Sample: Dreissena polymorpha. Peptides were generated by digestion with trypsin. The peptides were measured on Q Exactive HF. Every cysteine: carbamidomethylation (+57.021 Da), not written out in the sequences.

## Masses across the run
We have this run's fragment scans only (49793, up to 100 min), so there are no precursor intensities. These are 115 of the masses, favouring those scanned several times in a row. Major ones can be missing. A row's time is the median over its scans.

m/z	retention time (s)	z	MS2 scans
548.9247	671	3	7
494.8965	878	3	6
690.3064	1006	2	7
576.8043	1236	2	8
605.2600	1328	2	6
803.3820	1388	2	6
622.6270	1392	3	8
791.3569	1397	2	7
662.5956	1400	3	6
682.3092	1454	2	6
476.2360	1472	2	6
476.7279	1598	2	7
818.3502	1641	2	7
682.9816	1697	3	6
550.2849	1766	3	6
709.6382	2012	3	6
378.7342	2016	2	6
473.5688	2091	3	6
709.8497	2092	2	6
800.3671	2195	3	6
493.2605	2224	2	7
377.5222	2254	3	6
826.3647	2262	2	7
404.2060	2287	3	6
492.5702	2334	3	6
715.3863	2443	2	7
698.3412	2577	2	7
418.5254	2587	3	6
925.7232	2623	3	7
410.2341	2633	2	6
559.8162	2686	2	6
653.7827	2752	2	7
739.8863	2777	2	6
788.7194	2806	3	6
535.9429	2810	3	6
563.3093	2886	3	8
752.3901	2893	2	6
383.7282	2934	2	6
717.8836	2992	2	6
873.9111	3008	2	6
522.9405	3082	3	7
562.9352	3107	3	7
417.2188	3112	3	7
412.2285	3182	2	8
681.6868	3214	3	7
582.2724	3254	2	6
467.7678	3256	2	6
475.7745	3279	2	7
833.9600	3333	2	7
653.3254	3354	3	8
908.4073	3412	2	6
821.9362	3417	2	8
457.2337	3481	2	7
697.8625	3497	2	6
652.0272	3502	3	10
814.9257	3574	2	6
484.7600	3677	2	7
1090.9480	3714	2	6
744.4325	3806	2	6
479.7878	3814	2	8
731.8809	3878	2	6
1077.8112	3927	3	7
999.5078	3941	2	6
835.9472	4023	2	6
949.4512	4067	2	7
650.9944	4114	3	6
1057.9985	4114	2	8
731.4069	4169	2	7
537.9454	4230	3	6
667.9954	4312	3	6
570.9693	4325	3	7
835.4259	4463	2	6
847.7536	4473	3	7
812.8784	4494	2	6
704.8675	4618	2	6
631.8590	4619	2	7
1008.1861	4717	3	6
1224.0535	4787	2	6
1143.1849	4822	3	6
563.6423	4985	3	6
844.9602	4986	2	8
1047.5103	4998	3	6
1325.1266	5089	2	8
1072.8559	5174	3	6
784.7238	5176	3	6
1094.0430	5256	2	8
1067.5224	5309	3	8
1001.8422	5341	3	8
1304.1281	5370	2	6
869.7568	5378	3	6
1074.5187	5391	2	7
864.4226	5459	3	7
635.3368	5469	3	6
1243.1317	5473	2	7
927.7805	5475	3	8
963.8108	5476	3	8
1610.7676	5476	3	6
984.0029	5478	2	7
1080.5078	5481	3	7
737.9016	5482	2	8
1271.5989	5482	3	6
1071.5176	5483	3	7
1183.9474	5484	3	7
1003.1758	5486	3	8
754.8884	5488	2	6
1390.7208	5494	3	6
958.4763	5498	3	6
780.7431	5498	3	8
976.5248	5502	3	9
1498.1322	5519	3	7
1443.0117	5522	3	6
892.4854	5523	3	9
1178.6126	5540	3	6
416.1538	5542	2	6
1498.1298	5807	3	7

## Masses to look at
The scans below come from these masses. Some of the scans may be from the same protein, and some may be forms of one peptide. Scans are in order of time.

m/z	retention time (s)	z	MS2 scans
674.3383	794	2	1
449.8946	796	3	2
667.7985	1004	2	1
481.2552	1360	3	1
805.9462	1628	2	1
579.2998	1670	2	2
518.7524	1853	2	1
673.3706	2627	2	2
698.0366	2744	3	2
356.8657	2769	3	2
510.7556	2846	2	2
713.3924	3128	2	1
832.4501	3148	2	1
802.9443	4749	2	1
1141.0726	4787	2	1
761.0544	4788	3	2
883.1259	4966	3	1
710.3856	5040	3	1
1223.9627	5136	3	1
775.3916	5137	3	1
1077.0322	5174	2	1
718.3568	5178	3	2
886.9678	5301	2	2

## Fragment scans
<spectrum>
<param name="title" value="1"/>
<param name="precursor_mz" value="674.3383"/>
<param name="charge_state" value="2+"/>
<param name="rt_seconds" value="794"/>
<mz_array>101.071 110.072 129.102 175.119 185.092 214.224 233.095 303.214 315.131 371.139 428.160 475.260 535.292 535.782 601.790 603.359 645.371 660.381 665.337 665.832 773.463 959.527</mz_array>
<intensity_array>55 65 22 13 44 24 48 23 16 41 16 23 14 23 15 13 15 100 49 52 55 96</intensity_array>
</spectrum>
Ranked matches: {"EMQGELGKGDRK": "confident"}
Source protein: NTR domain-containing protein (DPMN_187031, A0A9D4DN93)
Annotated peaks: 303.214 [y2]; 475.260 [y4]; 603.359 [y5]; 660.381 [y6]; 773.463 [y7]; 959.527 [y9]; 129.102 [y1-H2O]; 535.292 [y10-H2O++]; 535.782 [y10-NH3++]; 371.139 [b3-H2O]; 428.160 [b4-H2O]; 233.095 [a2]; 665.337 [p-H2O++]; 665.832 [p-NH3++]; 315.131 [internal-QGE]; 101.071 [imm(Q)]

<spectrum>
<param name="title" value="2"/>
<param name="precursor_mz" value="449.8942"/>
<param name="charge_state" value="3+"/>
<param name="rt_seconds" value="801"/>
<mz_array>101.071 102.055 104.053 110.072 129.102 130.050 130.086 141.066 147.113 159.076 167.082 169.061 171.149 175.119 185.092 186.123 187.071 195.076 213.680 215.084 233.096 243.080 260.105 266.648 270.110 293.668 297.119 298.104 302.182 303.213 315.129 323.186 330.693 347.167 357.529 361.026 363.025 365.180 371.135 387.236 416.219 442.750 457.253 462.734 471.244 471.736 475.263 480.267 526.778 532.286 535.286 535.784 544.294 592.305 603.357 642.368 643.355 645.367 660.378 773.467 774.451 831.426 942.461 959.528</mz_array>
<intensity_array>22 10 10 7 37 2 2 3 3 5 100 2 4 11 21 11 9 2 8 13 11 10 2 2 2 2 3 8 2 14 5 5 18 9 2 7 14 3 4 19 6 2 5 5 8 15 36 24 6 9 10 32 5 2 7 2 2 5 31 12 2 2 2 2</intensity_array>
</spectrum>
Same neutral mass as scan 1, in a different charge state and at about the same time. Shared peaks include scan 1's y2, y4, y5, y6, y7 and y9.
Ranked matches: {"EMQGELGKGDRK": "confident"}
Source protein: NTR domain-containing protein (DPMN_187031, A0A9D4DN93)
Annotated peaks: 147.113 [y1]; 303.213 [y2]; 475.263 [y4]; 603.357 [y5]; 302.182 [y5++]; 660.378 [y6]; 330.693 [y6++]; 773.467 [y7]; 387.236 [y7++]; 959.528 [y9]; 480.267 [y9++]; 544.294 [y10++]; 129.102 [y1-H2O]; 130.086 [y1-NH3]; 457.253 [y4-H2O]; 293.668 [y5-NH3++]; 642.368 [y6-H2O]; 643.355 [y6-NH3]; 442.750 [y8-H2O++]; 535.286 [y10-H2O++]; 535.784 [y10-NH3++]; 243.080 [b2-H2O]; 371.135 [b3-H2O]; 102.055 [a1]; 233.096 [a2]; 159.076 [internal-GE-CO]; 169.061 [internal-GE-H2O]; 186.123 [internal-GK]; 187.071 [internal-GE]; 260.105 [internal-MQ]; 297.119 [internal-QGE-H2O]; 315.129 [internal-QGE]; 101.071 [imm(Q)]; 104.053 [imm(M)]

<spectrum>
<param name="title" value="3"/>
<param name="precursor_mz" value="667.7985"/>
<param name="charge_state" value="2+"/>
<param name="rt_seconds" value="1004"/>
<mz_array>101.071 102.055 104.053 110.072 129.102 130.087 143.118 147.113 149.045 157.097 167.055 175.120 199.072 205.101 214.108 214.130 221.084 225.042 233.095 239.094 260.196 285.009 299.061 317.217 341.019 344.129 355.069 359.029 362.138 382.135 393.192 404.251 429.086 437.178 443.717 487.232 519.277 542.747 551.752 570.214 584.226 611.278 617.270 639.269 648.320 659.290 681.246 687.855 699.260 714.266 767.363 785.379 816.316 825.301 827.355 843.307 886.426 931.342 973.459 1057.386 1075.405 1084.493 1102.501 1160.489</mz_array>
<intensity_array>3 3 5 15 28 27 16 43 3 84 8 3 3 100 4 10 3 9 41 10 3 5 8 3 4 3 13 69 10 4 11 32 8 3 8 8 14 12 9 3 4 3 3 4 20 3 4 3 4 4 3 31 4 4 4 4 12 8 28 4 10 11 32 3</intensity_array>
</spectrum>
Ranked matches: {"TMESTHEDSGIK": "confident"}
Source protein: NTR domain-containing protein (DPMN_187031, A0A9D4DN93)
Annotated peaks: 147.113 [y1]; 260.196 [y2]; 317.217 [y3]; 404.251 [y4]; 519.277 [y5]; 648.320 [y6]; 785.379 [y7]; 393.192 [y7++]; 886.426 [y8]; 443.717 [y8++]; 973.459 [y9]; 487.232 [y9++]; 1102.501 [y10]; 551.752 [y10++]; 617.270 [y11++]; 233.095 [b2]; 362.138 [b3]; 816.316 [b7]; 931.342 [b8]; 1075.405 [b10]; 129.102 [y1-H2O]; 130.087 [y1-NH3]; 767.363 [y7-H2O]; 1084.493 [y10-H2O]; 542.747 [y10-H2O++]; 344.129 [b3-H2O]; 1057.386 [b10-H2O]; 205.101 [a2]; 659.290 [p-NH3++]; 382.135 [internal-HED]; 102.055 [imm(E)]; 104.053 [imm(M)]; 110.072 [imm(H)]

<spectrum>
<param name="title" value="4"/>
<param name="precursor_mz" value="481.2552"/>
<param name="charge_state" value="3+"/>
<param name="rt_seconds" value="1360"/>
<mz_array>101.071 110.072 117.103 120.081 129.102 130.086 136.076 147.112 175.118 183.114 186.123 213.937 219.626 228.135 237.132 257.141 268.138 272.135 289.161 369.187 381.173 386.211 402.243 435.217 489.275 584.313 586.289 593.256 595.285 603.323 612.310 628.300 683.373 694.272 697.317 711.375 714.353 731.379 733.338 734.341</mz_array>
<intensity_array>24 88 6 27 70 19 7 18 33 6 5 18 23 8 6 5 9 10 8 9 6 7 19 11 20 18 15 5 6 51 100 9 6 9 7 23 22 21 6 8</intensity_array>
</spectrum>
Ranked matches: {"QRTPEVQNSINR": "confident"}
Source protein: NTR domain-containing protein (DPMN_187031, A0A9D4DN93)
Annotated peaks: 175.118 [y1]; 289.161 [y2]; 402.243 [y3]; 489.275 [y4]; 603.323 [y5]; 731.379 [y6]; 386.211 [b3]; 612.310 [b5]; 711.375 [b6]; 272.135 [y2-NH3]; 586.289 [y5-NH3]; 714.353 [y6-NH3]; 268.138 [b2-NH3]; 369.187 [b3-NH3]; 595.285 [b5-NH3]; 101.071 [a1]; 584.313 [a5]; 228.135 [internal-VQ]

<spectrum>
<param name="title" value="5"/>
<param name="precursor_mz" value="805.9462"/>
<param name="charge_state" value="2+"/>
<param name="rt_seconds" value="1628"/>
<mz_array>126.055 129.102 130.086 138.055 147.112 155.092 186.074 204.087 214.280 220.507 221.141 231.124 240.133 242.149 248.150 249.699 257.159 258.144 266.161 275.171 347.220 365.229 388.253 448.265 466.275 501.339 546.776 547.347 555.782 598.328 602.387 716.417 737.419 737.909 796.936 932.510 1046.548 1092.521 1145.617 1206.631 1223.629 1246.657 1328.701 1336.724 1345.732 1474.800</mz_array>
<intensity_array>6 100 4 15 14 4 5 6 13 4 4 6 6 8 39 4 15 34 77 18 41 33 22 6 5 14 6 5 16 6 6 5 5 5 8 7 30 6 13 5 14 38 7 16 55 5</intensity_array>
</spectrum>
Ranked matches: {"HKVTVNSENTLLQK": "confident"}
Source protein: NTR domain-containing protein (DPMN_187031, A0A9D4DN93)
Annotated peaks: 147.112 [y1]; 275.171 [y2]; 388.253 [y3]; 501.339 [y4]; 602.387 [y5]; 716.417 [y6]; 932.510 [y8]; 1046.548 [y9]; 1145.617 [y10]; 1246.657 [y11]; 1345.732 [y12]; 737.419 [y13++]; 266.161 [b2]; 365.229 [b3]; 466.275 [b4]; 555.782 [b10++]; 1223.629 [b11]; 1336.724 [b12]; 129.102 [y1-H2O]; 130.086 [y1-NH3]; 257.159 [y2-H2O]; 258.144 [y2-NH3]; 1328.701 [y12-NH3]; 248.150 [b2-H2O]; 347.220 [b3-H2O]; 448.265 [b4-H2O]; 546.776 [b10-H2O++]; 1206.631 [b11-NH3]; 796.936 [p-H2O++]; 242.149 [internal-LQ]

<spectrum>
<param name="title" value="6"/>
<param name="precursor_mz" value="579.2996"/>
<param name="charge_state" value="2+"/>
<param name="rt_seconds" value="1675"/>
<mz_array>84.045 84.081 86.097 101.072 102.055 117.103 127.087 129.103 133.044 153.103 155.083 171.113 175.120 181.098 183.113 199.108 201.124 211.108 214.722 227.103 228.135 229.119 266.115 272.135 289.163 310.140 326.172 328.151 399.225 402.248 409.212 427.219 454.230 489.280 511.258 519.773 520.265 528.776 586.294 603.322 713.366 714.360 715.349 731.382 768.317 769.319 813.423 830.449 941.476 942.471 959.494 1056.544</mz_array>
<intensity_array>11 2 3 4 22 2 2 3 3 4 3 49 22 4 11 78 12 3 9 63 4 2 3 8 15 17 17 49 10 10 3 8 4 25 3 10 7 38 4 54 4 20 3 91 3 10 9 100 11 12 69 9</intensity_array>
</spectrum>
Compared with scan 4, this peptide measures about 284.16 Da lighter. The peaks in common include scan 4's y1, y2, y3, y4, y5 and y6. Moved by the same mass: that scan's b5 to 328.151 (b3 here), b6 to 427.219 (b4 here).
Ranked matches: {"TPEVQNSINR": "confident"}
Source protein: NTR domain-containing protein (DPMN_187031, A0A9D4DN93)
Annotated peaks: 175.120 [y1]; 289.163 [y2]; 402.248 [y3]; 489.280 [y4]; 603.322 [y5]; 731.382 [y6]; 830.449 [y7]; 959.494 [y8]; 1056.544 [y9]; 528.776 [y9++]; 199.108 [b2]; 328.151 [b3]; 427.219 [b4]; 272.135 [y2-NH3]; 586.294 [y5-NH3]; 713.366 [y6-H2O]; 714.360 [y6-NH3]; 813.423 [y7-NH3]; 941.476 [y8-H2O]; 942.471 [y8-NH3]; 519.773 [y9-H2O++]; 520.265 [y9-NH3++]; 181.098 [b2-H2O]; 310.140 [b3-H2O]; 409.212 [b4-H2O]; 171.113 [a2]; 399.225 [a4]; 183.113 [internal-SI-H2O]; 201.124 [internal-SI]; 211.108 [internal-EV-H2O]; 227.103 [internal-PE]; 228.135 [internal-VQ]; 229.119 [internal-EV]; 326.172 [internal-PEV]; 454.230 [internal-PEVQ]; 84.045 [imm(E-H2O)]; 86.097 [imm(L/I)]; 101.072 [imm(Q)]; 102.055 [imm(E)]

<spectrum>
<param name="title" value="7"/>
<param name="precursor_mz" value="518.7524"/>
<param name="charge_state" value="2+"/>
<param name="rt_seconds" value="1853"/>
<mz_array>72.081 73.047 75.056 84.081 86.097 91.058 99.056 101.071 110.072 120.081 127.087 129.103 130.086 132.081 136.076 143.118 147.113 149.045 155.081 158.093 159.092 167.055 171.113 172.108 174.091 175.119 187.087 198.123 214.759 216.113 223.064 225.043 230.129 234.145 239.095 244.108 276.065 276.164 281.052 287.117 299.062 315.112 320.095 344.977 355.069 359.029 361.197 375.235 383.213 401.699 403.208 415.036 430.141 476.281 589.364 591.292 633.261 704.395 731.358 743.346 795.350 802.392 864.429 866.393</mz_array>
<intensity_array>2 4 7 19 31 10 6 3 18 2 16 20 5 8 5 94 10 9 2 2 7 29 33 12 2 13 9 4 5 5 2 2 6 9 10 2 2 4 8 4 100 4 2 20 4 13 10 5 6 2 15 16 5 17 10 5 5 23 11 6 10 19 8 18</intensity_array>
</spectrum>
Ranked matches: {"GIAGM[Oxidation]DSLEK": "probable"}
Source protein: NTR domain-containing protein (DPMN_187031, A0A9D4DN93)
Annotated peaks: 147.113 [y1]; 591.292 [y5]; 795.350 [y7]; 866.393 [y8]; 171.113 [b2]; 129.103 [y1-H2O]; 130.086 [y1-NH3]; 731.358 [y7-CH4SO]; 802.392 [y8-CH4SO]; 743.346 [b8-H2O]; 143.118 [a2]; 84.081 [imm(K-NH3)]; 86.097 [imm(L/I)]

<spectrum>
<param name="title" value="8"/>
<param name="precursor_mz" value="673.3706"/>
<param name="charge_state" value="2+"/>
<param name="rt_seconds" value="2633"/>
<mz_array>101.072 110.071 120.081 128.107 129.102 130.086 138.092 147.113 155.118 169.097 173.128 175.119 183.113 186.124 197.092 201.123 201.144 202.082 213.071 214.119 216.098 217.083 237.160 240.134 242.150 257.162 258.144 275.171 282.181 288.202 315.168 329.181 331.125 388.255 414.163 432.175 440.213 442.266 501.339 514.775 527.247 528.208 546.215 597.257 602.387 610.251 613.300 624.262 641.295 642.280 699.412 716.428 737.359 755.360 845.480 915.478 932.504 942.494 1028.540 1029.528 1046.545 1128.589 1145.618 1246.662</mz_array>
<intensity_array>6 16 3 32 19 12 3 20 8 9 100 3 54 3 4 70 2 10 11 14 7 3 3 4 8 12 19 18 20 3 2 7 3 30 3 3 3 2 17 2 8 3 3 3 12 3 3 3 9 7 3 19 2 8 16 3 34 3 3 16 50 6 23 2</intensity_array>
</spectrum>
Against scan 5, this peptide measures about 265.15 Da lighter. Shared peaks include scan 5's y3, y4, y5, y6, y8, y9, y10 and y11. Shifted by that mass: scan 5's b4 to 201.123 (b2 here).
Ranked matches: {"VTVNSENTLLQK": "confident"}
Source protein: NTR domain-containing protein (DPMN_187031, A0A9D4DN93)
Annotated peaks: 147.113 [y1]; 275.171 [y2]; 388.255 [y3]; 501.339 [y4]; 602.387 [y5]; 716.428 [y6]; 845.480 [y7]; 932.504 [y8]; 1046.545 [y9]; 1145.618 [y10]; 1246.662 [y11]; 201.123 [b2]; 129.102 [y1-H2O]; 130.086 [y1-NH3]; 257.162 [y2-H2O]; 258.144 [y2-NH3]; 915.478 [y8-NH3]; 1028.540 [y9-H2O]; 1029.528 [y9-NH3]; 514.775 [y9-H2O++]; 1128.589 [y10-NH3]; 183.113 [b2-H2O]; 282.181 [b3-H2O]; 173.128 [a2]; 186.124 [internal-VN-CO]; 202.082 [internal-NS]; 214.119 [internal-VN]; 216.098 [internal-NT]; 217.083 [internal-SE]; 242.150 [internal-LQ]; 315.168 [internal-TVN]; 329.181 [internal-NTL]; 331.125 [internal-NSE]; 432.175 [internal-SENT]; 442.266 [internal-NTLL]; 101.072 [imm(Q)]

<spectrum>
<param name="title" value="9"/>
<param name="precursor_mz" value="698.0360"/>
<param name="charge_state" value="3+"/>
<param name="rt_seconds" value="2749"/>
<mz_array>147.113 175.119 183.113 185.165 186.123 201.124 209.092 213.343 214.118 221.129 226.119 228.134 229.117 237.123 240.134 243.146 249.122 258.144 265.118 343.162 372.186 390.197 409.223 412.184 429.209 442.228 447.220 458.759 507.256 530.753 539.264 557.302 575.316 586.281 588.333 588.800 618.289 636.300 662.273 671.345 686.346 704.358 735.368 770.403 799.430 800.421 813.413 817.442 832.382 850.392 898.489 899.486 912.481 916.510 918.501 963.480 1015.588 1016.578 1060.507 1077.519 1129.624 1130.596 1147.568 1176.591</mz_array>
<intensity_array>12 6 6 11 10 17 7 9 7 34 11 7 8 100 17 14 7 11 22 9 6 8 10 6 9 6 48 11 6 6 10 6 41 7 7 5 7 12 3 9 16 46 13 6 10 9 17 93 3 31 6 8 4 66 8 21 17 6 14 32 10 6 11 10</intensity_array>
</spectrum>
Ranked matches: {"TYNKEVDLNVVIEKGNEK": "confident"}
Source protein: NTR domain-containing protein (DPMN_187031, A0A9D4DN93)
Annotated peaks: 147.113 [y1]; 390.197 [y3]; 447.220 [y4]; 575.316 [y5]; 704.358 [y6]; 817.442 [y7]; 409.223 [y7++]; 916.510 [y8]; 458.759 [y8++]; 1015.588 [y9]; 1129.624 [y10]; 265.118 [b2]; 507.256 [b4]; 636.300 [b5]; 735.368 [b6]; 850.392 [b7]; 963.480 [b8]; 1077.519 [b9]; 539.264 [b9++]; 1176.591 [b10]; 588.800 [b10++]; 258.144 [y2-H2O]; 372.186 [y3-H2O]; 429.209 [y4-H2O]; 557.302 [y5-H2O]; 686.346 [y6-H2O]; 799.430 [y7-H2O]; 800.421 [y7-NH3]; 899.486 [y8-NH3]; 618.289 [b5-H2O]; 832.382 [b7-H2O]; 530.753 [b9-NH3++]; 237.123 [a2]; 186.123 [internal-KG]; 201.124 [internal-EV-CO]; 214.118 [internal-NV]; 228.134 [internal-LN]; 229.117 [internal-EV]; 243.146 [internal-NK]; 343.162 [internal-DLN]; 442.228 [internal-VDLN]

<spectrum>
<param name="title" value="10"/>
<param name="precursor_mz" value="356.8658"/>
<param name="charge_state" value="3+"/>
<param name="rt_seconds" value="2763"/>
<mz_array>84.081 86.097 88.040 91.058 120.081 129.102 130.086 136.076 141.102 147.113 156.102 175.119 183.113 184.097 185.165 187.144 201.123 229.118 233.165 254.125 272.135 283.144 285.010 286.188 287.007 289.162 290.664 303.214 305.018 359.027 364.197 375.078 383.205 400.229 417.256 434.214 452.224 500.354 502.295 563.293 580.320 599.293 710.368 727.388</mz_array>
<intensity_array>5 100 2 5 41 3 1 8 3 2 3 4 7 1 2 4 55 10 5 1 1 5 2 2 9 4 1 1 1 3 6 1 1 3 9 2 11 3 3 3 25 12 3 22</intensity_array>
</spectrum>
Ranked matches: {"IDLFYNRK": "confident"}
Source protein: NTR domain-containing protein (DPMN_187031, A0A9D4DN93)
Annotated peaks: 147.113 [y1]; 303.214 [y2]; 417.256 [y3]; 580.320 [y4]; 290.664 [y4++]; 727.388 [y5]; 364.197 [y5++]; 229.118 [b2]; 129.102 [y1-H2O]; 130.086 [y1-NH3]; 286.188 [y2-NH3]; 400.229 [y3-NH3]; 563.293 [y4-NH3]; 710.368 [y5-NH3]; 201.123 [a2]; 434.214 [internal-YNR]; 84.081 [imm(K-NH3)]; 86.097 [imm(L/I)]; 88.040 [imm(D)]; 120.081 [imm(F)]; 136.076 [imm(Y)]

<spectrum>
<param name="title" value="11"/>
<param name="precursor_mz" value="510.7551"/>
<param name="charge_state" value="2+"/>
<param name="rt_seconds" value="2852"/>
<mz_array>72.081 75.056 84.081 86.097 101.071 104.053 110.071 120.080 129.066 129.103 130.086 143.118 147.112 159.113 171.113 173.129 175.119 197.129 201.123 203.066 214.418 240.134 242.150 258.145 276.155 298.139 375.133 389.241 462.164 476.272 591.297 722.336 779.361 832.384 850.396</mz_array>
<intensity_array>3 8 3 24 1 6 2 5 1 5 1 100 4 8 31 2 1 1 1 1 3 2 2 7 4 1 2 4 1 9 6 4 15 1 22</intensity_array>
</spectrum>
Relative to scan 7, this peptide measures about 15.99 Da lighter. Recurring here: scan 7's b2, y1 and y5. Shifted by that mass: scan 7's y7 to 779.361, y8 to 850.396.
Ranked matches: {"GIAGMDSLEK": "confident"}
Source protein: NTR domain-containing protein (DPMN_187031, A0A9D4DN93)
Annotated peaks: 147.112 [y1]; 276.155 [y2]; 389.241 [y3]; 476.272 [y4]; 591.297 [y5]; 722.336 [y6]; 779.361 [y7]; 850.396 [y8]; 171.113 [b2]; 242.150 [b3]; 129.103 [y1-H2O]; 130.086 [y1-NH3]; 258.145 [y2-H2O]; 832.384 [y8-H2O]; 143.118 [a2]; 101.071 [internal-AG-CO]; 129.066 [internal-AG]; 173.129 [internal-SL-CO]; 201.123 [internal-SL]; 203.066 [internal-DS]; 375.133 [internal-AGMD]; 84.081 [imm(K-NH3)]; 86.097 [imm(L/I)]; 104.053 [imm(M)]

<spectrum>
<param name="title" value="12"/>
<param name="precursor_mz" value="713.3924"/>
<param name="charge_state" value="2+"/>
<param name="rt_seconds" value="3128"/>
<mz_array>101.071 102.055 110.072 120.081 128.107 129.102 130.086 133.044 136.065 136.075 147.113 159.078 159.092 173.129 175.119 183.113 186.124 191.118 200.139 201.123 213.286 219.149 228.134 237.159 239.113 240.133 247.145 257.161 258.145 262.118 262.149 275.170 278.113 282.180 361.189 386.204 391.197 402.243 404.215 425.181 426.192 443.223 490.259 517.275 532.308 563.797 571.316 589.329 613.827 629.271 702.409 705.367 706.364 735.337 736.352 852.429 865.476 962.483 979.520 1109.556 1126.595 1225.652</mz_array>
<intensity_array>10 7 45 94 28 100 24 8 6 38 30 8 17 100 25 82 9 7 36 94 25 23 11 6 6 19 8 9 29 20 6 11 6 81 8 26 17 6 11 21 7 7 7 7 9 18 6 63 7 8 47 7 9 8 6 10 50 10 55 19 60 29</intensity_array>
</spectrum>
Ranked matches: {"VTVFNYLGKEQK": "confident"}
Source protein: NTR domain-containing protein (DPMN_187031, A0A9D4DN93)
Annotated peaks: 147.113 [y1]; 275.170 [y2]; 404.215 [y3]; 532.308 [y4]; 589.329 [y5]; 702.409 [y6]; 865.476 [y7]; 979.520 [y8]; 490.259 [y8++]; 1126.595 [y9]; 563.797 [y9++]; 1225.652 [y10]; 201.123 [b2]; 129.102 [y1-H2O]; 130.086 [y1-NH3]; 257.161 [y2-H2O]; 258.145 [y2-NH3]; 386.204 [y3-H2O]; 571.316 [y5-H2O]; 962.483 [y8-NH3]; 1109.556 [y9-NH3]; 183.113 [b2-H2O]; 282.180 [b3-H2O]; 173.129 [a2]; 186.124 [internal-GK]; 219.149 [internal-VF-CO]; 247.145 [internal-VF]; 262.118 [internal-FN]; 278.113 [internal-NY]; 361.189 [internal-VFN]; 391.197 [internal-NYL]; 425.181 [internal-FNY]; 443.223 [internal-GKEQ]; 101.071 [imm(Q)]; 102.055 [imm(E)]; 120.081 [imm(F)]; 136.075 [imm(Y)]

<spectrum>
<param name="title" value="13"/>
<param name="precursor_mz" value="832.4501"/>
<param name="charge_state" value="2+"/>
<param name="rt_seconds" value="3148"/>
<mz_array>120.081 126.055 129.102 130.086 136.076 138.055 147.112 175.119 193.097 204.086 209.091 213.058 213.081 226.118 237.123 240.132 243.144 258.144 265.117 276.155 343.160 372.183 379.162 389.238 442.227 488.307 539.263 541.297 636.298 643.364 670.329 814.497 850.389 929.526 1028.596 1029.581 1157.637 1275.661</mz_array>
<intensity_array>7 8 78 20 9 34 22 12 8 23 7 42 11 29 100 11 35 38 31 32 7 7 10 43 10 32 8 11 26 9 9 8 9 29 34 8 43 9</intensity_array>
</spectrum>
Relative to scan 9, this peptide measures about 428.20 Da lighter. Recurring here: that scan's b2, b5, b7, b9++ and y1. Shifted by that mass: scan 9's y6 to 276.155 (y2 here), y7 to 389.238 (y3 here), y8 to 488.307 (y4 here).
Ranked matches: {"TYNKEVDLNVVIEK": "confident"}
Source protein: NTR domain-containing protein (DPMN_187031, A0A9D4DN93)
Annotated peaks: 147.112 [y1]; 276.155 [y2]; 389.238 [y3]; 488.307 [y4]; 814.497 [y7]; 929.526 [y8]; 1028.596 [y9]; 1157.637 [y10]; 643.364 [y11++]; 265.117 [b2]; 379.162 [b3]; 636.298 [b5]; 850.389 [b7]; 539.263 [b9++]; 1275.661 [b11]; 129.102 [y1-H2O]; 130.086 [y1-NH3]; 258.144 [y2-H2O]; 237.123 [a2]; 243.144 [internal-NK]; 343.160 [internal-DLN]; 442.227 [internal-VDLN]; 136.076 [imm(Y)]

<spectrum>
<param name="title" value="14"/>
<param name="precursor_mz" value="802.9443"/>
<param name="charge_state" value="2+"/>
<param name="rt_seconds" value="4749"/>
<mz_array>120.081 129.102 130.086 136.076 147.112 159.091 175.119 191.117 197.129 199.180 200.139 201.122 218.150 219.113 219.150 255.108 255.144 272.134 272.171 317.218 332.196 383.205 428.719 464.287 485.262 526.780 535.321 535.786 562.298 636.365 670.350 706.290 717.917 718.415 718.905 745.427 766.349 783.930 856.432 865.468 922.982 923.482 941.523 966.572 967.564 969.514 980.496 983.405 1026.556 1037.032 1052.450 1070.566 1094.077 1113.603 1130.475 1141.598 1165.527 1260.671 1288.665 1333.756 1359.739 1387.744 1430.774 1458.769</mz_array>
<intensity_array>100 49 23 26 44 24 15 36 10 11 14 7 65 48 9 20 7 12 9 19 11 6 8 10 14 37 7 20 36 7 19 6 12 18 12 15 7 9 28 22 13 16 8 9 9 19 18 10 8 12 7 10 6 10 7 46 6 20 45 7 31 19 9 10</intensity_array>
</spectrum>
Ranked matches: {"DRPTSLWLTAFVAK": "confident"}
Source protein: NTR domain-containing protein (DPMN_187031, A0A9D4DN93)
Annotated peaks: 147.112 [y1]; 218.150 [y2]; 317.218 [y3]; 464.287 [y4]; 535.321 [y5]; 636.365 [y6]; 1333.756 [y12]; 745.427 [y13++]; 272.134 [b2]; 670.350 [b6]; 856.432 [b7]; 428.719 [b7++]; 969.514 [b8]; 485.262 [b8++]; 1070.566 [b9]; 535.786 [b9++]; 1141.598 [b10]; 1288.665 [b11]; 1387.744 [b12]; 1458.769 [b13]; 129.102 [y1-H2O]; 130.086 [y1-NH3]; 200.139 [y2-H2O]; 201.122 [y2-NH3]; 255.108 [b2-NH3]; 526.780 [b9-H2O++]; 562.298 [b10-H2O++]; 941.523 [a8]; 1113.603 [a10]; 1260.671 [a11]; 1359.739 [a12]; 1430.774 [a13]; 191.117 [internal-AF-CO]; 219.113 [internal-AF]; 120.081 [imm(F)]; 159.091 [imm(W)]

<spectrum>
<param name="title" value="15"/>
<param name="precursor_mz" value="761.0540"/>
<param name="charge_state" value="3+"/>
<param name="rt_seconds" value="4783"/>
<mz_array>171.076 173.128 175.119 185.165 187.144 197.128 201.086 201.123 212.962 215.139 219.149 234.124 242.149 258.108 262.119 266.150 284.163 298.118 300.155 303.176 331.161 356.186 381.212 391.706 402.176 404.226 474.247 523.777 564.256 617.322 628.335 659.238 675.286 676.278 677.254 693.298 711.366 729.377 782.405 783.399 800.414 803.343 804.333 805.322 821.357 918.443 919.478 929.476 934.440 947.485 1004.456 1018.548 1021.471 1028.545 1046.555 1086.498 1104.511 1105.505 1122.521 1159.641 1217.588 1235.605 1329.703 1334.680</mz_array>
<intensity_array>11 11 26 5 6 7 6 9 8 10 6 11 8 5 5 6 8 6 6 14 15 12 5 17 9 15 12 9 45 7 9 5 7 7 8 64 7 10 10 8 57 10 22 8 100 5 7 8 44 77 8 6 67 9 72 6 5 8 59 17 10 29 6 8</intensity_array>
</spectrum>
Ranked matches: {"KSDPSLTAFVLTSLQECTQR": "confident"}
Source protein: NTR domain-containing protein (DPMN_187031, A0A9D4DN93)
Annotated peaks: 175.119 [y1]; 303.176 [y2]; 404.226 [y3]; 564.256 [y4]; 693.298 [y5]; 821.357 [y6]; 934.440 [y7]; 1021.471 [y8]; 1122.521 [y9]; 1235.605 [y10]; 1334.680 [y11]; 331.161 [b3]; 628.335 [b6]; 729.377 [b7]; 800.414 [b8]; 947.485 [b9]; 474.247 [b9++]; 1046.555 [b10]; 523.777 [b10++]; 1159.641 [b11]; 675.286 [y5-H2O]; 676.278 [y5-NH3]; 803.343 [y6-H2O]; 804.333 [y6-NH3]; 402.176 [y6-H2O++]; 1004.456 [y8-NH3]; 1104.511 [y9-H2O]; 1217.588 [y10-H2O]; 711.366 [b7-H2O]; 356.186 [b7-H2O++]; 782.405 [b8-H2O]; 391.706 [b8-H2O++]; 929.476 [b9-H2O]; 1028.545 [b10-H2O]; 1329.703 [b13-H2O]; 173.128 [internal-SL-CO]; 187.144 [internal-LT-CO]; 197.128 [internal-LT-H2O]; 201.123 [internal-SL]; 215.139 [internal-LT]; 242.149 [internal-LQ]; 258.108 [internal-QE]

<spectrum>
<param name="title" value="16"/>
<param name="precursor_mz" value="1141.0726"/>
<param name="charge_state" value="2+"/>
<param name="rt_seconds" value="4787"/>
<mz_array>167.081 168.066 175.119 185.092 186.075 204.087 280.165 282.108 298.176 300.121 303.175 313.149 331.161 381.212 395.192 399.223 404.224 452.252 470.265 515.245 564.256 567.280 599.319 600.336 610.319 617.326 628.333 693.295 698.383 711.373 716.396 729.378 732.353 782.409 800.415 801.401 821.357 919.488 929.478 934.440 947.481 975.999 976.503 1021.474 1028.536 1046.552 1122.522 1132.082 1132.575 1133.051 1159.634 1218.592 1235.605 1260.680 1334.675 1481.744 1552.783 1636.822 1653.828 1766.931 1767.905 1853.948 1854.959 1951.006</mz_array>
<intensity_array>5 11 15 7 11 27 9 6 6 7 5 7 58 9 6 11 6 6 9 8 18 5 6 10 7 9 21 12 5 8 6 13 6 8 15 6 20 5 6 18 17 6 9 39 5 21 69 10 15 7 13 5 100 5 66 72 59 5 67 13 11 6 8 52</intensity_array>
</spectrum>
Same neutral mass as scan 15, at another charge and at about the same time. Recurring here: scan 15's y4, y5, y6, y7, y8, y9, y10 and y11.
Ranked matches: {"KSDPSLTAFVLTSLQECTQR": "probable"}
Source protein: NTR domain-containing protein (DPMN_187031, A0A9D4DN93)
Annotated peaks: 175.119 [y1]; 303.175 [y2]; 404.224 [y3]; 564.256 [y4]; 693.295 [y5]; 821.357 [y6]; 934.440 [y7]; 1021.474 [y8]; 1122.522 [y9]; 1235.605 [y10]; 1334.675 [y11]; 1481.744 [y12]; 1552.783 [y13]; 1653.828 [y14]; 1853.948 [y16]; 1951.006 [y17]; 975.999 [y17++]; 331.161 [b3]; 515.245 [b5]; 628.333 [b6]; 729.378 [b7]; 800.415 [b8]; 947.481 [b9]; 1046.552 [b10]; 1159.634 [b11]; 1260.680 [b12]; 313.149 [b3-H2O]; 610.319 [b6-H2O]; 711.373 [b7-H2O]; 782.409 [b8-H2O]; 929.478 [b9-H2O]; 1028.536 [b10-H2O]; 600.336 [a6]; 919.488 [a9]; 1132.082 [p-H2O++]; 1132.575 [p-NH3++]; 167.081 [internal-PS-H2O]; 185.092 [internal-PS]; 280.165 [internal-PSL-H2O]; 282.108 [internal-SDP-H2O]; 298.176 [internal-PSL]; 300.121 [internal-SDP]; 399.223 [internal-PSLT]; 470.265 [internal-PSLTA]; 617.326 [internal-PSLTAF]; 976.503 [y17++ isotope]; 1854.959 [y16 isotope]

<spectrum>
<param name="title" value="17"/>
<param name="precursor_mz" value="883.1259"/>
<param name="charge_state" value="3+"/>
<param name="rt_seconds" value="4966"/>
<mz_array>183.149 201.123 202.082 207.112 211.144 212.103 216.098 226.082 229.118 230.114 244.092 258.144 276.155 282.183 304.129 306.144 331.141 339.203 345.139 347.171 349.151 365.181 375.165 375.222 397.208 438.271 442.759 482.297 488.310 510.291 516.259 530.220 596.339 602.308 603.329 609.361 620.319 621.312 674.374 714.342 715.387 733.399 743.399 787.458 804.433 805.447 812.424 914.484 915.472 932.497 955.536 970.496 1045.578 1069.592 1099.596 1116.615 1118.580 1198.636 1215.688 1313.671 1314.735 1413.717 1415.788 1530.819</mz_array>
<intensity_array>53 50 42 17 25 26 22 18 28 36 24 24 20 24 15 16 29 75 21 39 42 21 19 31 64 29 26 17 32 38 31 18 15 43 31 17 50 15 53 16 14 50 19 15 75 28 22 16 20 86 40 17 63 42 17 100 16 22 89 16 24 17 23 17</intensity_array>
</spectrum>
Ranked matches: {"AGTYPIQVSAFVTNENAPIADIVEK": "confident"}
Source protein: NTR domain-containing protein (DPMN_187031, A0A9D4DN93)
Annotated peaks: 276.155 [y2]; 375.222 [y3]; 488.310 [y4]; 674.374 [y6]; 787.458 [y7]; 442.759 [y8++]; 1069.592 [y10]; 1198.636 [y11]; 1413.717 [y13]; 230.114 [b3]; 258.144 [y2-H2O]; 212.103 [b3-H2O]; 375.165 [b4-H2O]; 714.342 [b7-NH3]; 970.496 [b10-H2O]; 282.183 [internal-API]; 306.144 [internal-SAF]; 339.203 [internal-PIQ]; 345.139 [internal-TNE]; 397.208 [internal-PIAD]; 438.271 [internal-PIQV]; 510.291 [internal-PIADI]; 596.339 [internal-PIQVSA]; 609.361 [internal-PIADIV]

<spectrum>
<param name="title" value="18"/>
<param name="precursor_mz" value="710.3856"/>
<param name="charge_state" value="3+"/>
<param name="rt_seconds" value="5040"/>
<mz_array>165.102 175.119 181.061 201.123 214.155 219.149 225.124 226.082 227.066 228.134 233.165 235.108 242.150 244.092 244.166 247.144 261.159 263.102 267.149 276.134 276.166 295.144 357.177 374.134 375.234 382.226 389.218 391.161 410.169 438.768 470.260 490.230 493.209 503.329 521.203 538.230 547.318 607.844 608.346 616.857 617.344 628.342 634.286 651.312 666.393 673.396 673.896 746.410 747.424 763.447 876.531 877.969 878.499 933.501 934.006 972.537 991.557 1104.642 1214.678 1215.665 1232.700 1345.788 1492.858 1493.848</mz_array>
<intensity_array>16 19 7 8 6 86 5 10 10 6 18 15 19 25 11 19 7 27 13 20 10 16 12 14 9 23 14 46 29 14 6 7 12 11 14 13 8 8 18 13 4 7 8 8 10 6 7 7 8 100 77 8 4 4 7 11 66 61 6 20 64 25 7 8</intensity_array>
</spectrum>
Ranked matches: {"VFQDFFIQLDLPYKVTR": "confident"}
Source protein: NTR domain-containing protein (DPMN_187031, A0A9D4DN93)
Annotated peaks: 175.119 [y1]; 276.166 [y2]; 375.234 [y3]; 503.329 [y4]; 666.393 [y5]; 763.447 [y6]; 382.226 [y6++]; 876.531 [y7]; 438.768 [y7++]; 991.557 [y8]; 1104.642 [y9]; 1232.700 [y10]; 616.857 [y10++]; 1345.788 [y11]; 673.396 [y11++]; 1492.858 [y12]; 628.342 [y15+++]; 247.144 [b2]; 490.230 [b4]; 877.969 [b14++]; 1215.665 [y10-NH3]; 607.844 [y10-H2O++]; 608.346 [y10-NH3++]; 933.501 [y15-NH3++]; 219.149 [a2]; 201.123 [internal-VT]; 214.155 [internal-IQ-CO]; 233.165 [internal-FI-CO]; 235.108 [internal-DF-CO]; 242.150 [internal-IQ]; 244.092 [internal-QD]; 261.159 [internal-FI]; 263.102 [internal-DF]; 267.149 [internal-FF-CO]; 276.134 [internal-FQ]; 295.144 [internal-FF]; 357.177 [internal-QLD]; 389.218 [internal-FIQ]; 391.161 [internal-FQD]; 410.169 [internal-DFF]; 470.260 [internal-IQLD]; 538.230 [internal-FQDF]; 673.896 [y11++ isotope]; 934.006 [y15-NH3++ isotope]

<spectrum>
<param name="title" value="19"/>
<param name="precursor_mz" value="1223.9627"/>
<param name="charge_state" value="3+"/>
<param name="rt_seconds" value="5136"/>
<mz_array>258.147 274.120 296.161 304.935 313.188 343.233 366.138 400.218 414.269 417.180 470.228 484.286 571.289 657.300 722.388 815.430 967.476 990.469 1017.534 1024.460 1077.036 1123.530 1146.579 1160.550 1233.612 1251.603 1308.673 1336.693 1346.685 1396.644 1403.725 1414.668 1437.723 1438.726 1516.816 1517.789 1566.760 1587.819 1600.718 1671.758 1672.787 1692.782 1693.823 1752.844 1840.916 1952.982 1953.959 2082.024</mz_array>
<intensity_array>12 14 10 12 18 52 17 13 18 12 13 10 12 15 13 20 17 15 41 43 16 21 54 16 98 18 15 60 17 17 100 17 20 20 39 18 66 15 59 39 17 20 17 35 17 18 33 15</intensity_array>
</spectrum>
Ranked matches: {"GITTDLTYRDSITEWSIQAIGISETTGACIAVPK isolated at M+2": "probable"}
Source protein: NTR domain-containing protein (DPMN_187031, A0A9D4DN93)
Annotated peaks: 343.233 [y3]; 414.269 [y4]; 815.430 [y8]; 1017.534 [y10]; 1146.579 [y11]; 1233.612 [y12]; 1346.685 [y13]; 1403.725 [y14]; 1516.816 [y15]; 1587.819 [y16]; 1336.693 [b12]; 1437.723 [b13]; 1566.760 [b14]; 1752.844 [b15]; 1952.982 [b17]; 470.228 [b5-H2O]; 1308.673 [a12]; 258.147 [internal-GIS]; 274.120 [internal-WS]; 313.188 [internal-IQA]; 400.218 [internal-SIQA]; 1438.726 [b13 isotope]

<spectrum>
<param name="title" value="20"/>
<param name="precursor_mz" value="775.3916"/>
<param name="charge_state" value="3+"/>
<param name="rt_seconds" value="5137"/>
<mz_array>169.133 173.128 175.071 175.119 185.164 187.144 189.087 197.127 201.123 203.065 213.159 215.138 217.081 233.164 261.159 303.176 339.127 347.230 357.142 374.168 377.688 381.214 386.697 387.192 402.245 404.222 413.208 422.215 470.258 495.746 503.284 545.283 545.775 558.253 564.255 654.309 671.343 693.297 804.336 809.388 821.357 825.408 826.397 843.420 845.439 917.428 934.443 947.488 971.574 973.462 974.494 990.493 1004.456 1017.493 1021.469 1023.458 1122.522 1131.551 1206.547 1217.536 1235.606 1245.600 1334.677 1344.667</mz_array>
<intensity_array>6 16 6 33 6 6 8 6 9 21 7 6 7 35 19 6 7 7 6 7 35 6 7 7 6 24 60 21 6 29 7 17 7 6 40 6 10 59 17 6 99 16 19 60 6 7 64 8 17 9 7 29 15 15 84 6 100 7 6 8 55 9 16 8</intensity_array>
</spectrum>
Compared with scan 15, the neutral mass is about 43.01 Da heavier. Shared peaks include scan 15's y4, y5, y6, y7, y8, y9, y10 and y11. Shifted by that mass, divided by the ion's charge: that scan's b3 to 374.168, b6 to 671.343, b8 to 843.420, b9 to 990.493, b9++ to 495.746.
Ranked matches: {"[Carbamyl]-KSDPSLTAFVLTSLQECTQR": "probable"}
Source protein: NTR domain-containing protein (DPMN_187031, A0A9D4DN93)
Annotated peaks: 175.119 [y1]; 303.176 [y2]; 404.222 [y3]; 564.255 [y4]; 693.297 [y5]; 821.357 [y6]; 934.443 [y7]; 1021.469 [y8]; 1122.522 [y9]; 1235.606 [y10]; 1334.677 [y11]; 374.168 [b3]; 558.253 [b5]; 671.343 [b6]; 386.697 [b7++]; 843.420 [b8]; 422.215 [b8++]; 990.493 [b9]; 495.746 [b9++]; 545.283 [b10++]; 804.336 [y6-NH3]; 917.428 [y7-NH3]; 1004.456 [y8-NH3]; 357.142 [b3-NH3]; 654.309 [b6-NH3]; 377.688 [b7-H2O++]; 825.408 [b8-H2O]; 826.397 [b8-NH3]; 413.208 [b8-H2O++]; 973.462 [b9-NH3]; 173.128 [internal-SL-CO]; 175.071 [internal-SD-CO]; 185.164 [internal-VL-CO]; 187.144 [internal-LT-CO]; 189.087 [internal-TS]; 197.127 [internal-LT-H2O]; 201.123 [internal-SL]; 203.065 [internal-SD]; 213.159 [internal-VL]; 215.138 [internal-LT]; 470.258 [internal-PSLTA]

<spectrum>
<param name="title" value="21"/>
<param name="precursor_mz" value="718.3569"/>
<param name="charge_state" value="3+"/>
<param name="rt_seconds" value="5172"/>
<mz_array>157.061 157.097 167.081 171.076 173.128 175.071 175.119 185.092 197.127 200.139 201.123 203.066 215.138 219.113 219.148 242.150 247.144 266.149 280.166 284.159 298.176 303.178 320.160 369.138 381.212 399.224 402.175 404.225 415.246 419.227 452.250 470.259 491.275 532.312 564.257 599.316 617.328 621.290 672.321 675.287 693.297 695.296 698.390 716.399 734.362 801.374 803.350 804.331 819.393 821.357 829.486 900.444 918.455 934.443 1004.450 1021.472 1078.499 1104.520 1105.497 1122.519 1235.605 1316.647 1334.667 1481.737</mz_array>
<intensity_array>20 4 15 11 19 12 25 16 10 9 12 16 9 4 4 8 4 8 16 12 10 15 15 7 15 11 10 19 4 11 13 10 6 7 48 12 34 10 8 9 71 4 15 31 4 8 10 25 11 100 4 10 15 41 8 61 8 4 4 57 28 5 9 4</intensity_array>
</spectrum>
Compared with scan 16, the neutral mass is about 128.08 Da lighter. The peaks in common include that scan's y5, y6, y7, y8, y9, y10, y11 and y12. Moved by the same mass: that scan's b8 to 672.321 (b7 here), b9 to 819.393 (b8 here), b10 to 918.455 (b9 here).
Ranked matches: {"SDPSLTAFVLTSLQECTQR": "confident"}
Source protein: NTR domain-containing protein (DPMN_187031, A0A9D4DN93)
Annotated peaks: 175.119 [y1]; 303.178 [y2]; 404.225 [y3]; 564.257 [y4]; 693.297 [y5]; 821.357 [y6]; 934.443 [y7]; 1021.472 [y8]; 1122.519 [y9]; 1235.605 [y10]; 1334.667 [y11]; 1481.737 [y12]; 203.066 [b2]; 672.321 [b7]; 819.393 [b8]; 918.455 [b9]; 675.287 [y5-H2O]; 803.350 [y6-H2O]; 804.331 [y6-NH3]; 402.175 [y6-H2O++]; 1004.450 [y8-NH3]; 1104.520 [y9-H2O]; 1105.497 [y9-NH3]; 369.138 [b4-H2O]; 801.374 [b8-H2O]; 900.444 [b9-H2O]; 175.071 [a2]; 157.097 [internal-PS-CO]; 167.081 [internal-PS-H2O]; 173.128 [internal-SL-CO]; 185.092 [internal-PS]; 197.127 [internal-LT-H2O]; 201.123 [internal-SL]; 215.138 [internal-LT]; 219.113 [internal-AF]; 219.148 [internal-FV-CO]; 242.150 [internal-LQ]; 247.144 [internal-FV]; 280.166 [internal-PSL-H2O]; 298.176 [internal-PSL]; 320.160 [internal-TAF]; 399.224 [internal-PSLT]; 419.227 [internal-TAFV]; 470.259 [internal-PSLTA]; 617.328 [internal-PSLTAF]

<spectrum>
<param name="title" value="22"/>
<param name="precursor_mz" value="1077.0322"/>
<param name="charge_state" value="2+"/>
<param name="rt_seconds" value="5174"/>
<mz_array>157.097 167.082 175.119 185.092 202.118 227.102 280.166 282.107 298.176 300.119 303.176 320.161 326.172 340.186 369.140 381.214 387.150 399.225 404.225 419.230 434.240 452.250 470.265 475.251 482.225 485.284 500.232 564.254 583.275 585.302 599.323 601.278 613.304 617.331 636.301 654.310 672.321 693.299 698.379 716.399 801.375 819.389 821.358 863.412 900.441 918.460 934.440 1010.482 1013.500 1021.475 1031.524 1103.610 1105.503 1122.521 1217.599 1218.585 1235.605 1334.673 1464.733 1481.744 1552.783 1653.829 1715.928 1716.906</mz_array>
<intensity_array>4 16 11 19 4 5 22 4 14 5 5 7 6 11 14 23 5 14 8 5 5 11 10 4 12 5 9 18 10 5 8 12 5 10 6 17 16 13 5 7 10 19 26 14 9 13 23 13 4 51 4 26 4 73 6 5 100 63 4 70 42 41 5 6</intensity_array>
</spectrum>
Same neutral mass as scan 21, in a different charge state and at about the same time. The peaks in common include scan 21's y5, y6, y7, y8, y9, y10, y11 and y12.
Ranked matches: {"SDPSLTAFVLTSLQECTQR": "confident"}
Source protein: NTR domain-containing protein (DPMN_187031, A0A9D4DN93)
Annotated peaks: 175.119 [y1]; 303.176 [y2]; 404.225 [y3]; 564.254 [y4]; 693.299 [y5]; 821.358 [y6]; 934.440 [y7]; 1021.475 [y8]; 1122.521 [y9]; 1235.605 [y10]; 1334.673 [y11]; 1481.744 [y12]; 1552.783 [y13]; 1653.829 [y14]; 300.119 [b3]; 387.150 [b4]; 500.232 [b5]; 601.278 [b6]; 672.321 [b7]; 819.389 [b8]; 918.460 [b9]; 1105.503 [y9-NH3]; 1217.599 [y10-H2O]; 1218.585 [y10-NH3]; 282.107 [b3-H2O]; 369.140 [b4-H2O]; 482.225 [b5-H2O]; 583.275 [b6-H2O]; 654.310 [b7-H2O]; 801.375 [b8-H2O]; 900.441 [b9-H2O]; 157.097 [internal-PS-CO]; 167.082 [internal-PS-H2O]; 185.092 [internal-PS]; 280.166 [internal-PSL-H2O]; 298.176 [internal-PSL]; 320.161 [internal-TAF]; 399.225 [internal-PSLT]; 419.230 [internal-TAFV]; 617.331 [internal-PSLTAF]

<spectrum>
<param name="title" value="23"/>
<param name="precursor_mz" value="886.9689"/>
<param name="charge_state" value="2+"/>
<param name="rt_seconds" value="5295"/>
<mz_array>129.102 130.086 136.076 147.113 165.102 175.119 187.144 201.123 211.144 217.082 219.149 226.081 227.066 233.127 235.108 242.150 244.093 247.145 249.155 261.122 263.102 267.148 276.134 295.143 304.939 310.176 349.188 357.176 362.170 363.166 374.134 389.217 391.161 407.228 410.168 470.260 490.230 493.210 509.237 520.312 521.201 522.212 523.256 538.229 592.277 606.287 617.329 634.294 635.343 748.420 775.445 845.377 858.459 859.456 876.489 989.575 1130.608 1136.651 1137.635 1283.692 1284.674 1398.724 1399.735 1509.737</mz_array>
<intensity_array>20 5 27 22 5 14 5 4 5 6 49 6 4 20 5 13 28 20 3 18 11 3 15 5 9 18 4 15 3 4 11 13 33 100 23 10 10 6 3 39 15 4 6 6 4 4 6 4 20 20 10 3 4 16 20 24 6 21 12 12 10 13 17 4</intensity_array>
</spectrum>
Relative to scan 18, the neutral mass is about 356.21 Da lighter. The peaks in common include that scan's b2 and b4. Shifted by that mass: that scan's y4 to 147.113 (y1 here), y5 to 310.176 (y2 here), y6 to 407.228 (y3 here), y7 to 520.312 (y4 here), y8 to 635.343 (y5 here).
Ranked matches: {"VFQDFFIQLDLPYK": "confident"}
Source protein: NTR domain-containing protein (DPMN_187031, A0A9D4DN93)
Annotated peaks: 147.113 [y1]; 310.176 [y2]; 407.228 [y3]; 520.312 [y4]; 635.343 [y5]; 748.420 [y6]; 876.489 [y7]; 989.575 [y8]; 1136.651 [y9]; 1283.692 [y10]; 1398.724 [y11]; 247.145 [b2]; 490.230 [b4]; 129.102 [y1-H2O]; 130.086 [y1-NH3]; 389.217 [y3-H2O]; 617.329 [y5-H2O]; 858.459 [y7-H2O]; 859.456 [y7-NH3]; 1509.737 [y12-NH3]; 219.149 [a2]; 211.144 [internal-LP]; 233.127 [internal-PY-CO]; 235.108 [internal-DF-CO]; 242.150 [internal-IQ]; 244.093 [internal-QD]; 261.122 [internal-PY]; 263.102 [internal-DF]; 267.148 [internal-FF-CO]; 276.134 [internal-FQ]; 295.143 [internal-FF]; 357.176 [internal-QLD]; 391.161 [internal-FQD]; 410.168 [internal-DFF]; 470.260 [internal-IQLD]; 523.256 [internal-DFFI]; 538.229 [internal-FQDF]; 136.076 [imm(Y)]; 1399.735 [y11 isotope]

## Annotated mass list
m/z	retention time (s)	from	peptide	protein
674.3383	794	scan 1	EMQGELGKGDRK	NTR domain-containing protein (A0A9D4DN93)
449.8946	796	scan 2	EMQGELGKGDRK	NTR domain-containing protein (A0A9D4DN93)
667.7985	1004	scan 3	TMESTHEDSGIK	NTR domain-containing protein (A0A9D4DN93)
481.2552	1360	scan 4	QRTPEVQNSINR	NTR domain-containing protein (A0A9D4DN93)
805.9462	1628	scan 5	HKVTVNSENTLLQK	NTR domain-containing protein (A0A9D4DN93)
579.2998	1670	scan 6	TPEVQNSINR	NTR domain-containing protein (A0A9D4DN93)
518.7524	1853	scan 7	GIAGM[Oxidation]DSLEK	NTR domain-containing protein (A0A9D4DN93)
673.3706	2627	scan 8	VTVNSENTLLQK	NTR domain-containing protein (A0A9D4DN93)
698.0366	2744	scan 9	TYNKEVDLNVVIEKGNEK	NTR domain-containing protein (A0A9D4DN93)
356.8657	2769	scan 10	IDLFYNRK	NTR domain-containing protein (A0A9D4DN93)
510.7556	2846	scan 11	GIAGMDSLEK	NTR domain-containing protein (A0A9D4DN93)
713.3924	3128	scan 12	VTVFNYLGKEQK	NTR domain-containing protein (A0A9D4DN93)
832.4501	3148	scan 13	TYNKEVDLNVVIEK	NTR domain-containing protein (A0A9D4DN93)
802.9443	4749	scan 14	DRPTSLWLTAFVAK	NTR domain-containing protein (A0A9D4DN93)
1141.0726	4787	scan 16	KSDPSLTAFVLTSLQECTQR	NTR domain-containing protein (A0A9D4DN93)
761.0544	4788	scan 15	KSDPSLTAFVLTSLQECTQR	NTR domain-containing protein (A0A9D4DN93)
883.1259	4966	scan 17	AGTYPIQVSAFVTNENAPIADIVEK	NTR domain-containing protein (A0A9D4DN93)
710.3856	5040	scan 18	VFQDFFIQLDLPYKVTR	NTR domain-containing protein (A0A9D4DN93)
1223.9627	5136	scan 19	GITTDLTYRDSITEWSIQAIGISETTGACIAVPK isolated at M+2	NTR domain-containing protein (A0A9D4DN93)
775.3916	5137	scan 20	[Carbamyl]-KSDPSLTAFVLTSLQECTQR	NTR domain-containing protein (A0A9D4DN93)
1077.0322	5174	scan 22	SDPSLTAFVLTSLQECTQR	NTR domain-containing protein (A0A9D4DN93)
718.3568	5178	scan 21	SDPSLTAFVLTSLQECTQR	NTR domain-containing protein (A0A9D4DN93)
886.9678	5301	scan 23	VFQDFFIQLDLPYK	NTR domain-containing protein (A0A9D4DN93)

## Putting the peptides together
- Scans 1, 2, 3, 4, 5, 6, 7, 8, 9, 10, 11, 12, 13, 14, 15, 16, 17, 18, 19, 20, 21, 22 and 23: 18 peptides of NTR domain-containing protein (DPMN_187031, A0A9D4DN93). These scans cover residues 585-618, 622-638, 646-657, 702-726, 846-857, 882-895, 906-915, 940-980, 1102-1133 and 1160-1167 of its 1534 residues.